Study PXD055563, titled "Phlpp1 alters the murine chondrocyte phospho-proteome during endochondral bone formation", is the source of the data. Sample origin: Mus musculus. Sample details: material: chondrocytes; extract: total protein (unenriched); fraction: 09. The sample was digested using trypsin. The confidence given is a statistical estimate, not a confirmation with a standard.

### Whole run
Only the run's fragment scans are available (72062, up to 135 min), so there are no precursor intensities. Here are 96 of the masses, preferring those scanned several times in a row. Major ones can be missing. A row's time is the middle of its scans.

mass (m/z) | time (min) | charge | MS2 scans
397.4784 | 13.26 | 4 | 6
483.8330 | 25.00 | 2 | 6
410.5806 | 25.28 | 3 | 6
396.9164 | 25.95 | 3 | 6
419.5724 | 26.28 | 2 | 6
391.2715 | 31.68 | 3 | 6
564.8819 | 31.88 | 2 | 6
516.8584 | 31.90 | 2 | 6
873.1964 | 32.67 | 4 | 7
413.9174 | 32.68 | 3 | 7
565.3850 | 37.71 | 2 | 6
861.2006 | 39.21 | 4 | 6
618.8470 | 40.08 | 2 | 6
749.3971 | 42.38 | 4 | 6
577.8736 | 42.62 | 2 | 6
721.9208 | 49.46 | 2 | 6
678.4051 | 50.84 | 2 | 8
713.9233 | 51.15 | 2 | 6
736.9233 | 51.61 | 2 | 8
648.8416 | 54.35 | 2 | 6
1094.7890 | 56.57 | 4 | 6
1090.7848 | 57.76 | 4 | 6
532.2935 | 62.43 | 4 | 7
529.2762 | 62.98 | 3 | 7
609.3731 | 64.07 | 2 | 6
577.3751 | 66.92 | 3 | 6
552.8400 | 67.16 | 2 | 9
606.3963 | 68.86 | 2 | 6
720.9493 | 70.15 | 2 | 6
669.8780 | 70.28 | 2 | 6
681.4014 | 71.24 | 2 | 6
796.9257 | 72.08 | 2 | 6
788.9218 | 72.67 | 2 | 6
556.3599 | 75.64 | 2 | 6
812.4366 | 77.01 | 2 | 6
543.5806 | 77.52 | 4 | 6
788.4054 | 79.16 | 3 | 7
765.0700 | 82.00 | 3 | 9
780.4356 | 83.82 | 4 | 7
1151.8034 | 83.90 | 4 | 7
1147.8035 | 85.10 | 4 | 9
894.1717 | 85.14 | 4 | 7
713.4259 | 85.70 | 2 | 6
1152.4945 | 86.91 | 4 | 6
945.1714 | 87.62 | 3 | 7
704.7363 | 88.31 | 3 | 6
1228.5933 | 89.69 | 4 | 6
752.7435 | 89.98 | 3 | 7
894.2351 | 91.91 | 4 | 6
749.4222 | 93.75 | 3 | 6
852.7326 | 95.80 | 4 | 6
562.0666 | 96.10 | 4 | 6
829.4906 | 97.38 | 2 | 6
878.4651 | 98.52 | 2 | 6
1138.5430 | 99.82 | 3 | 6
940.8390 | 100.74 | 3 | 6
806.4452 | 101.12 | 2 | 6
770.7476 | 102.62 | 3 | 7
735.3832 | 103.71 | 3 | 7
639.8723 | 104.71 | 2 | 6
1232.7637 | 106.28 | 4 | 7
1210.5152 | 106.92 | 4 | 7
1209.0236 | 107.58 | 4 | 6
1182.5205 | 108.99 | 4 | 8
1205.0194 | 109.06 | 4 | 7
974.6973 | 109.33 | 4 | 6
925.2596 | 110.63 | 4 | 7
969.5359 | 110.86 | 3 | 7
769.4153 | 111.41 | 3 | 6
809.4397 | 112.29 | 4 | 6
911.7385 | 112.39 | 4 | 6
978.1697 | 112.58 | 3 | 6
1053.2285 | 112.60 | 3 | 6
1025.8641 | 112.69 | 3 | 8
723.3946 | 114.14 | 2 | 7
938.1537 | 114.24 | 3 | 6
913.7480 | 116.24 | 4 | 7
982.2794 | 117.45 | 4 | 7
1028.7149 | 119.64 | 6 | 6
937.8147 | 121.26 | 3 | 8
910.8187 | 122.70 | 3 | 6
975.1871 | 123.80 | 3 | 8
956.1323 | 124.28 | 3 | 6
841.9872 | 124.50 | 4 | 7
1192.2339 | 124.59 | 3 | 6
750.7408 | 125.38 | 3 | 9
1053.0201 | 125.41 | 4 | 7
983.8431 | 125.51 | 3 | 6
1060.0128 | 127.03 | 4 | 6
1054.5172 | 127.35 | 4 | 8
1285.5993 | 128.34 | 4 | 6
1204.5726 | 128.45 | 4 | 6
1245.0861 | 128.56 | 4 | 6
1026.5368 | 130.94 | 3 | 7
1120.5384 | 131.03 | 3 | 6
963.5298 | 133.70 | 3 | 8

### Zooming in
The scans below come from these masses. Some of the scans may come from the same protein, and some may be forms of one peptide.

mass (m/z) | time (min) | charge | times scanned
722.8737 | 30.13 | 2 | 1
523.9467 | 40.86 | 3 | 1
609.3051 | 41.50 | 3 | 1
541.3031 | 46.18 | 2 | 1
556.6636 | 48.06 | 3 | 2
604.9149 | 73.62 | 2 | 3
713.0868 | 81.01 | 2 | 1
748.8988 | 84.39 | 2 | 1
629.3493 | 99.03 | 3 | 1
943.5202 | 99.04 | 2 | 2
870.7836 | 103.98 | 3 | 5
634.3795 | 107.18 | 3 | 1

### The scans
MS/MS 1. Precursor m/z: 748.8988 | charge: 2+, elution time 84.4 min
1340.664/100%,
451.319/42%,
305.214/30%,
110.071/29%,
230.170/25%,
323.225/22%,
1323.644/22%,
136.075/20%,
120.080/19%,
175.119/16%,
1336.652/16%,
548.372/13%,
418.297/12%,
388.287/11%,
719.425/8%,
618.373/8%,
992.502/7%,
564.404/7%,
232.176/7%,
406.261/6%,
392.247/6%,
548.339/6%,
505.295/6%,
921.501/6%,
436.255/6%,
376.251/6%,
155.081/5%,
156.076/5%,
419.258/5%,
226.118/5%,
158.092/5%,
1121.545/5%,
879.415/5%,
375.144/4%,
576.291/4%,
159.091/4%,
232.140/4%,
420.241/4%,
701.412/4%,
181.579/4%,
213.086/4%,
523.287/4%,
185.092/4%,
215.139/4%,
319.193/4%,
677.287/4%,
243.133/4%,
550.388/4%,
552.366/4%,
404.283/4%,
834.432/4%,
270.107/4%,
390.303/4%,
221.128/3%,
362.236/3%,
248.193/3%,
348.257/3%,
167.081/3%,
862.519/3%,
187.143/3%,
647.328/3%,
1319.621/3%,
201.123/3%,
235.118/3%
Match: (tmtpro)-AELTMAALC(cam)GR [very strong, 99%]
Marked peaks: [(175.119, "y1"), (232.140, "y2"), (576.291, "y5"), (647.328, "y6"), (879.415, "y8"), (992.502, "y9"), (1121.545, "y10"), (376.251, "b1"), (505.295, "b2"), (618.373, "b3"), (719.425, "b4"), (921.501, "b6"), (158.092, "y1-17"), (375.144, "y3-17"), (701.412, "b4-18"), (348.257, "a1"), (305.214, "tag ion")]

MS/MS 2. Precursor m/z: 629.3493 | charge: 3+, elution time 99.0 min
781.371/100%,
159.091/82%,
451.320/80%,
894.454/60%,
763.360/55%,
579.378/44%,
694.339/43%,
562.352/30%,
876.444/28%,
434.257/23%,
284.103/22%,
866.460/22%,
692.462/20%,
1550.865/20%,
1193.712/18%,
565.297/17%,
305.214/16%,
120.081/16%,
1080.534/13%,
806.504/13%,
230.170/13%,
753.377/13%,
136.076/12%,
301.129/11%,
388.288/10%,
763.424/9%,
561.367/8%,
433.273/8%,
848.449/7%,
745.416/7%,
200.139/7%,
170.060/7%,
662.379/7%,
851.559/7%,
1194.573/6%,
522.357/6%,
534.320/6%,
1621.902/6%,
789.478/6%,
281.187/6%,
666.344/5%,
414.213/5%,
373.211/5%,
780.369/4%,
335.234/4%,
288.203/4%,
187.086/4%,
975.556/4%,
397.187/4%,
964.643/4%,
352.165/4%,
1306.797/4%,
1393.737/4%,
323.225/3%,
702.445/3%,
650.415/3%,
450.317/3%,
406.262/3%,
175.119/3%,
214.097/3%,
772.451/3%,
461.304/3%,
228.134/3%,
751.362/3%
Match: (tmtpro)-EMESIWNLQK(tmtpro) [very strong, 99%]
Marked peaks: [(451.320, "y1"), (579.378, "y2"), (692.462, "y3"), (806.504, "y4"), (434.257, "b1"), (565.297, "b2"), (694.339, "b3"), (781.371, "b4"), (894.454, "b5"), (1080.534, "b6"), (1194.573, "b7"), (561.367, "y2-18"), (562.352, "y2-17"), (789.478, "y4-17"), (975.556, "y5-17"), (763.360, "b4-18"), (876.444, "b5-18"), (406.262, "a1"), (666.344, "a3"), (753.377, "a4"), (866.460, "a5"), (200.139, "internal NL-28"), (228.134, "internal NL"), (301.129, "internal WN"), (414.213, "internal IWN"), (159.091, "imm W"), (305.214, "tag ion")]
Another precursor seems to contribute: (tmtpro)-NK(tmtpro)LNDLEDALQQAK(tmtpro), 4+, precursor 628.87. Ions: y2 522.357, y3 650.415, b2 851.559, b3 964.643, b5 1193.712, b6 1306.797, b8 1550.865, b9 1621.902

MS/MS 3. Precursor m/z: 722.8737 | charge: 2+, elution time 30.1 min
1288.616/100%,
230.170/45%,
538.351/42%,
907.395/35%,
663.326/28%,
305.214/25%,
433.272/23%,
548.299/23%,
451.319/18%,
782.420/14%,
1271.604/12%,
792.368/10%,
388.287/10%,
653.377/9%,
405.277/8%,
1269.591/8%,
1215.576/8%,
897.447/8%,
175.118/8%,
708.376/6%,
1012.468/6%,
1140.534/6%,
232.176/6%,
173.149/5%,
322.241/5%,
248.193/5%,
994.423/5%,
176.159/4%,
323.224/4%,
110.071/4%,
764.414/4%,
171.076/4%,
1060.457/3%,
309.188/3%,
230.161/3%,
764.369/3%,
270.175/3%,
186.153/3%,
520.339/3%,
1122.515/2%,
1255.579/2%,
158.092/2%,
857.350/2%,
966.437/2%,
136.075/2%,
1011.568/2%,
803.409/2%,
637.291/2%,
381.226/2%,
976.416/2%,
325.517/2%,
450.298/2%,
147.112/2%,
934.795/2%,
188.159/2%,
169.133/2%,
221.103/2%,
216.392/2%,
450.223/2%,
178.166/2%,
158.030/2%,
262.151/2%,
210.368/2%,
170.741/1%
Match: (tmtpro)-QDDEDSK(tmtpro) [very strong, 99%]
Marked peaks: [(451.319, "y1"), (538.351, "y2"), (653.377, "y3"), (782.420, "y4"), (897.447, "y5"), (1012.468, "y6"), (433.272, "b1"), (548.299, "b2"), (663.326, "b3"), (792.368, "b4"), (907.395, "b5"), (994.423, "b6"), (520.339, "y2-18"), (764.414, "y4-18"), (976.416, "b6-18"), (405.277, "a1"), (764.369, "a4"), (966.437, "a6"), (305.214, "tag ion")]

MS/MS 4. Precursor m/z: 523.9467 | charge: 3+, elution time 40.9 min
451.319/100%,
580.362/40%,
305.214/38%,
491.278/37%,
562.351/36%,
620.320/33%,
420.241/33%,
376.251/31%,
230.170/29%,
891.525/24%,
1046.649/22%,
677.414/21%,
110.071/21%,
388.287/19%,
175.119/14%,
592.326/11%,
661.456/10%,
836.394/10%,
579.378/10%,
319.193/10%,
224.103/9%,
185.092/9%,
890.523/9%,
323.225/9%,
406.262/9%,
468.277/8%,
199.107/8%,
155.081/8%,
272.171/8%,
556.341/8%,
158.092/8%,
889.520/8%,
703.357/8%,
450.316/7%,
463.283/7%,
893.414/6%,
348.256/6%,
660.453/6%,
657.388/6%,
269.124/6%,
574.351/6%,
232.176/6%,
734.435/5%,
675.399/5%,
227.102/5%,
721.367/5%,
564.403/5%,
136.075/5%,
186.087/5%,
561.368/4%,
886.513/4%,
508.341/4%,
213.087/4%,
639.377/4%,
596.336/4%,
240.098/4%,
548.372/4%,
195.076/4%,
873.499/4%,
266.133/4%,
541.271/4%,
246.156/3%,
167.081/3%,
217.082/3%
Match: (tmtpro)-DAETDGPEK(tmtpro) [very strong, 99%]
Marked peaks: [(451.319, "y1"), (580.362, "y2"), (677.414, "y3"), (734.435, "y4"), (420.241, "b1"), (491.278, "b2"), (620.320, "b3"), (721.367, "b4"), (836.394, "b5"), (893.414, "b6"), (562.351, "y2-18"), (703.357, "b4-18"), (463.283, "a2"), (592.326, "a3"), (155.081, "internal GP"), (199.107, "internal PE-28"), (217.082, "internal TD"), (227.102, "internal PE"), (305.214, "tag ion")]

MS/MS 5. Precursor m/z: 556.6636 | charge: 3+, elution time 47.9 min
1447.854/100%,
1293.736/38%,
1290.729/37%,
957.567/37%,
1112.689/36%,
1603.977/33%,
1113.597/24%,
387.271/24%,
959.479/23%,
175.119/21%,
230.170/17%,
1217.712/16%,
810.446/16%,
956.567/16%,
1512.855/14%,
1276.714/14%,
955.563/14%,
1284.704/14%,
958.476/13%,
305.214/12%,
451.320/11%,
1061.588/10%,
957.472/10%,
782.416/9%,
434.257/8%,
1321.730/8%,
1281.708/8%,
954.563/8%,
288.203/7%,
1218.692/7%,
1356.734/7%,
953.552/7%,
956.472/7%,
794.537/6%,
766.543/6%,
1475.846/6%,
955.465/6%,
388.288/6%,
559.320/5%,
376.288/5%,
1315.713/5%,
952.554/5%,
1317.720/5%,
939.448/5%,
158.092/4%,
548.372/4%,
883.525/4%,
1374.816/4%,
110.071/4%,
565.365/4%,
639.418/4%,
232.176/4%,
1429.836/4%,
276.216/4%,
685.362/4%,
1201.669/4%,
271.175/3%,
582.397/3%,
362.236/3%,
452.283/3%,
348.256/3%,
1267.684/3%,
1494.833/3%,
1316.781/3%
Match: (tmtpro)-GK(tmtpro)PAM(ox)GDVLR [strong, 90%]
Marked peaks: [(175.119, "y1"), (288.203, "y2"), (387.271, "y3"), (559.320, "y5"), (362.236, "b1"), (794.537, "b2"), (1281.708, "b7"), (158.092, "y1-17"), (271.175, "y2-17"), (810.446, "y8-64"), (1217.712, "b7-64"), (1316.781, "b8-64"), (1475.846, "b9-18"), (766.543, "a2"), (305.214, "tag ion")]

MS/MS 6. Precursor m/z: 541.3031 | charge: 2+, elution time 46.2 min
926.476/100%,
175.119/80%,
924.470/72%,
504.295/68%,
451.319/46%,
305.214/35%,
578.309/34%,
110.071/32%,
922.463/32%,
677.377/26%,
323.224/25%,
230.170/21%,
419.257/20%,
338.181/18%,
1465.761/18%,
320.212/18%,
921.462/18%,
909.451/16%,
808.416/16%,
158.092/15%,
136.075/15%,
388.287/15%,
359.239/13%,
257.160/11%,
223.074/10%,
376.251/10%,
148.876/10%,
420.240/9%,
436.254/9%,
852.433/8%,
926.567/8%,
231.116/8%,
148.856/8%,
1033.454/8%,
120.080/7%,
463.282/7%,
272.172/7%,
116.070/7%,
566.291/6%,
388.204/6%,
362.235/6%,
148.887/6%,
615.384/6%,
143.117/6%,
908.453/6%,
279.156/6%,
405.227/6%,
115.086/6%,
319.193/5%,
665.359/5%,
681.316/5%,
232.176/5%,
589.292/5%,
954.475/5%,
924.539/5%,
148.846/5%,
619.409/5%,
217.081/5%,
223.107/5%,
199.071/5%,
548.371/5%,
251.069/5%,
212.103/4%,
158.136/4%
Match: (tmtpro)-GTDVMVR [very strong, 98%]
Marked peaks: [(175.119, "y1"), (405.227, "y3"), (504.295, "y4"), (362.235, "b1"), (463.282, "b2"), (578.309, "b3"), (677.377, "b4"), (808.416, "b5"), (158.092, "y1-17"), (257.160, "y2-17"), (388.204, "y3-17"), (305.214, "tag ion")]

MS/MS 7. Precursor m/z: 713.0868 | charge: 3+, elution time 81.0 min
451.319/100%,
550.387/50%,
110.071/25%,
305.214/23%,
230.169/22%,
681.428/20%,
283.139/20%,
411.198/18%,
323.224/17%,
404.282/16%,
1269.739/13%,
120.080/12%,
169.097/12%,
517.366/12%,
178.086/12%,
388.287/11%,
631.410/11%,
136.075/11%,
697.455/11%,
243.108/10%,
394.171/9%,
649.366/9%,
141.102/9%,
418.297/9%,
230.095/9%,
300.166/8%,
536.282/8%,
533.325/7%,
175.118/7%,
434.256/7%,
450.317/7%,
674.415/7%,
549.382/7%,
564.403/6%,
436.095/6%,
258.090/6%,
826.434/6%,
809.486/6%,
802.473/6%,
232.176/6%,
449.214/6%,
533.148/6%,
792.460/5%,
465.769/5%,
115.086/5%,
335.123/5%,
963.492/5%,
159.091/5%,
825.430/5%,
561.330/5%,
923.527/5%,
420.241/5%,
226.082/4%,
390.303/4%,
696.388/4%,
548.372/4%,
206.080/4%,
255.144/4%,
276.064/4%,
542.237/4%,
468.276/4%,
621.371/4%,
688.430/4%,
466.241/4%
Match: (tmtpro)-VLNGNQQVVETSLK(tmtpro) [very strong, 99%]
Marked peaks: [(451.319, "y1"), (564.403, "y2"), (404.282, "b1"), (517.366, "b2"), (631.410, "b3"), (688.430, "b4"), (802.473, "b5"), (305.214, "tag ion")]

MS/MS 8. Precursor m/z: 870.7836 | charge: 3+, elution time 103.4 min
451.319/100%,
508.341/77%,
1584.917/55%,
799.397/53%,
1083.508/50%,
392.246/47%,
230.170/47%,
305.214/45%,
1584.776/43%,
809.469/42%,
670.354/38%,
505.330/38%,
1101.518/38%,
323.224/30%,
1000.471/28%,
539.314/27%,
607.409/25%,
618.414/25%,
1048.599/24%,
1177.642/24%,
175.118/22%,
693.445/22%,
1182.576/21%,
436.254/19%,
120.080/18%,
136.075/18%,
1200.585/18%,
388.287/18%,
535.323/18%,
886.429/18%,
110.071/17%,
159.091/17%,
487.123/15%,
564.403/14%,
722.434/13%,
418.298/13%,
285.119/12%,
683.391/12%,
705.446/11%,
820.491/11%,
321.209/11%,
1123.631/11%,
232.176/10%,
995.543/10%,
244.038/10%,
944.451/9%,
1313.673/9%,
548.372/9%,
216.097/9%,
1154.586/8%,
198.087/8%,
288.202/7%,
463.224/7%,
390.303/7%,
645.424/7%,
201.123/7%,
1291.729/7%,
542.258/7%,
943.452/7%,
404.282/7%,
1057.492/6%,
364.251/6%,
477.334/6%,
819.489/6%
Match: (tmtpro)-SFMESGGTVLSTNWSDVGK(tmtpro) [very strong, 99%]
Marked peaks: [(451.319, "y1"), (508.341, "y2"), (607.409, "y3"), (722.434, "y4"), (809.469, "y5"), (995.543, "y6"), (392.246, "b1"), (539.314, "b2"), (670.354, "b3"), (799.397, "b4"), (886.429, "b5"), (943.452, "b6"), (1000.471, "b7"), (1101.518, "b8"), (1200.585, "b9"), (1313.673, "b10"), (1083.508, "b8-18"), (1182.576, "b9-18"), (364.251, "a1"), (198.087, "internal TN-18"), (201.123, "internal TV"), (216.097, "internal TN"), (120.080, "imm F"), (159.091, "imm W"), (305.214, "tag ion")]

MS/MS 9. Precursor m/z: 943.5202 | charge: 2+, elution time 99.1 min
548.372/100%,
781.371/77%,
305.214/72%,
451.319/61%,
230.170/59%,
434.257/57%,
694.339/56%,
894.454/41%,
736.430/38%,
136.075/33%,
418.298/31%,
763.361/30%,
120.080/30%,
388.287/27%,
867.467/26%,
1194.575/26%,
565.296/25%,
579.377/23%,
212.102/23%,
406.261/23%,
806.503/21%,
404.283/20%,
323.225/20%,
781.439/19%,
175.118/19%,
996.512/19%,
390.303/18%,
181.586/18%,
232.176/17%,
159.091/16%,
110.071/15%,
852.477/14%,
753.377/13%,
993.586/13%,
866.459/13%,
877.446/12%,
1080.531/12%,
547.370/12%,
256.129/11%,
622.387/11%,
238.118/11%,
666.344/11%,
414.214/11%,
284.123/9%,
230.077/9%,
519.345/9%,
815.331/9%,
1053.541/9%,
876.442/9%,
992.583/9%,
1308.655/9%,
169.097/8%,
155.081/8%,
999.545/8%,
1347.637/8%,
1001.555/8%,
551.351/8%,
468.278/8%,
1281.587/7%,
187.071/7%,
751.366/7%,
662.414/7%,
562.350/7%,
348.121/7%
Same neutral mass as scan 2, in a different charge state and at about the same time. Shared peaks include that scan's b3, b4, b5, b6, b7, y1, y2 and y4.
Match: (tmtpro)-EMESIWNLQK(tmtpro) [very strong, 99%]
Marked peaks: [(451.319, "y1"), (579.377, "y2"), (806.503, "y4"), (992.583, "y5"), (434.257, "b1"), (565.296, "b2"), (694.339, "b3"), (781.371, "b4"), (894.454, "b5"), (1080.531, "b6"), (1194.575, "b7"), (562.350, "y2-17"), (763.361, "b4-18"), (876.442, "b5-18"), (406.261, "a1"), (666.344, "a3"), (753.377, "a4"), (866.459, "a5"), (348.121, "internal MES"), (414.214, "internal IWN"), (159.091, "imm W"), (305.214, "tag ion")]

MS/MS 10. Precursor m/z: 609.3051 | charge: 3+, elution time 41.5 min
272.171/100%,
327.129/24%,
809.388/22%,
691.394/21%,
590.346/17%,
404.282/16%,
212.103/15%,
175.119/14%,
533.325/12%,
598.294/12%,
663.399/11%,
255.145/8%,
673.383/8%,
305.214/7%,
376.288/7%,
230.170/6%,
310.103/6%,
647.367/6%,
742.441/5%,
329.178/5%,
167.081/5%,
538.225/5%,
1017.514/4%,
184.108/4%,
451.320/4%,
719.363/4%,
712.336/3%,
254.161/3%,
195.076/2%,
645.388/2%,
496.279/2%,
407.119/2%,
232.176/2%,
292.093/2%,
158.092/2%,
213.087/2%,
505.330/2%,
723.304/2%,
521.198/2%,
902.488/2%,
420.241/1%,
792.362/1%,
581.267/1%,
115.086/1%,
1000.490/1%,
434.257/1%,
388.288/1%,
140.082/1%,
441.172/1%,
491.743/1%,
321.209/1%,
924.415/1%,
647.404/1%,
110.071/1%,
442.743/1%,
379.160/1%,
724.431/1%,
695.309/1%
Match: (tmtpro)-VEGTPNDPNPNDPR [very strong, 99%]
Marked peaks: [(175.119, "y1"), (272.171, "y2"), (598.294, "y5"), (712.336, "y6"), (809.388, "y7"), (924.415, "y8"), (404.282, "b1"), (533.325, "b2"), (590.346, "b3"), (691.394, "b4"), (902.488, "b6"), (1017.514, "b7"), (158.092, "y1-17"), (254.161, "y2-18"), (255.145, "y2-17"), (581.267, "y5-17"), (695.309, "y6-17"), (792.362, "y7-17"), (673.383, "b4-18"), (1000.490, "b7-17"), (376.288, "a1"), (505.330, "a2"), (663.399, "a4"), (184.108, "internal PN-28"), (212.103, "internal PN"), (213.087, "internal DP"), (327.129, "internal PND"), (441.172, "internal NDPN"), (538.225, "internal PNDPN"), (305.214, "tag ion")]

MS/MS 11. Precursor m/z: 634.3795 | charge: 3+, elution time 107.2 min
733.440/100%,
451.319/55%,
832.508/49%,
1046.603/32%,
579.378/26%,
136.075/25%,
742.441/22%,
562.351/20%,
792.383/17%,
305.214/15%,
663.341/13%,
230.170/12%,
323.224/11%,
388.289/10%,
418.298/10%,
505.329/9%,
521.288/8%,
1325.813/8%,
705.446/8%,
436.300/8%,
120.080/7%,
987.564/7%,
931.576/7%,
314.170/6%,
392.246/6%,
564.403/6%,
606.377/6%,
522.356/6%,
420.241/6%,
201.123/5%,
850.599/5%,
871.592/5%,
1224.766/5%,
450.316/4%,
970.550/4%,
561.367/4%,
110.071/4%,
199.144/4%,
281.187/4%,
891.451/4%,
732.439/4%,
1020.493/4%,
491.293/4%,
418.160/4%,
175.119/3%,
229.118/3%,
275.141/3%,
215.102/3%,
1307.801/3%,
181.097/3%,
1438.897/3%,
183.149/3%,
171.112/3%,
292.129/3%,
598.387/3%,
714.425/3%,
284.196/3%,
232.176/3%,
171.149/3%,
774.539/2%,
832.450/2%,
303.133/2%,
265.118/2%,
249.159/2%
Match: (tmtpro)-SLEVVVDLYQK(tmtpro) [very strong, 99%]
Marked peaks: [(451.319, "y1"), (579.378, "y2"), (742.441, "y3"), (970.550, "y5"), (392.246, "b1"), (505.329, "b2"), (733.440, "b4"), (832.508, "b5"), (931.576, "b6"), (1046.603, "b7"), (561.367, "y2-18"), (562.351, "y2-17"), (606.377, "a3"), (705.446, "a4"), (171.149, "internal VV-28"), (199.144, "internal VV"), (201.123, "internal EV-28"), (215.102, "internal VD"), (229.118, "internal EV"), (292.129, "internal YQ"), (314.170, "internal VVD"), (136.075, "imm Y"), (305.214, "tag ion")]

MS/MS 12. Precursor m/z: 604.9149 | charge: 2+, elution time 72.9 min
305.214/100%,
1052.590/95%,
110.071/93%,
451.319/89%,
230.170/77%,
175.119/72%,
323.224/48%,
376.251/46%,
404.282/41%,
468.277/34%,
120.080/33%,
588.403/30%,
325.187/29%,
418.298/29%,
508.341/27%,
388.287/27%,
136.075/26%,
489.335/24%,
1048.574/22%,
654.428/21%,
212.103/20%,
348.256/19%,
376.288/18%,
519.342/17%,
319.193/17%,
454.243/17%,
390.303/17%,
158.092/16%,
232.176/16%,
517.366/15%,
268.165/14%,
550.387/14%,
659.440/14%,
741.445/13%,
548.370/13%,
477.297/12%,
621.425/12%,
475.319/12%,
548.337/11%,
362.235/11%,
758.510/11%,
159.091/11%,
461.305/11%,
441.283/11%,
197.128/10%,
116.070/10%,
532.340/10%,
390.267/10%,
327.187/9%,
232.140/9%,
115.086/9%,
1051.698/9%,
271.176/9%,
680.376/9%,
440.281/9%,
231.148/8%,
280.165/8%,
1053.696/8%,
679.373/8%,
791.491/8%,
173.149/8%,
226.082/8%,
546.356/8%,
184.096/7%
Match: no confident match

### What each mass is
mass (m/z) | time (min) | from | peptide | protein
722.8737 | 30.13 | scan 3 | (tmtpro)-QDDEDSK(tmtpro) | Pum2 (or a close relative)
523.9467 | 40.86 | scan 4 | (tmtpro)-DAETDGPEK(tmtpro) | Pum2 (or a close relative)
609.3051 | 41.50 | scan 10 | (tmtpro)-VEGTPNDPNPNDPR | Gmppa
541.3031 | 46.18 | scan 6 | (tmtpro)-GTDVMVR | Gtf3c1
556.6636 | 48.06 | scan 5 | (tmtpro)-GK(tmtpro)PAM(ox)GDVLR | Nufip2
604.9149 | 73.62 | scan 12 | unknown | -
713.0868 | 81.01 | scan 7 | (tmtpro)-VLNGNQQVVETSLK(tmtpro) | Nufip2
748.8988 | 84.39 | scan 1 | (tmtpro)-AELTMAALC(cam)GR | Mon2
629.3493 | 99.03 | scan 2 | (tmtpro)-EMESIWNLQK(tmtpro) | Nufip2
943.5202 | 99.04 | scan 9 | (tmtpro)-EMESIWNLQK(tmtpro) | Nufip2
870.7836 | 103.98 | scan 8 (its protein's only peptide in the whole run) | (tmtpro)-SFMESGGTVLSTNWSDVGK(tmtpro) | Sugt1 (rests on one peptide)
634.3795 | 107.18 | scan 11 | (tmtpro)-SLEVVVDLYQK(tmtpro) | Mon2

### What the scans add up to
- Scans 1 and 11: 2 peptides of Protein MON2 homolog (Mon2, Q80TL7). These scans cover residues 581-591 and 1411-1421 of its 1715 residues.
- Scans 2, 5, 7 and 9: 3 peptides of FMR1-interacting protein NUFIP2 (Nufip2, Q5F2E7). These scans cover residues 124-137, 292-301 and 665-674 of its 692 residues.
- Scans 3 and 4: 2 peptides of Isoform 2 of Pumilio homolog 2 (Pum2, Q80U58-2). These scans cover residues 120-128 and 148-154 of its 985 residues. Each could also come from a close relative.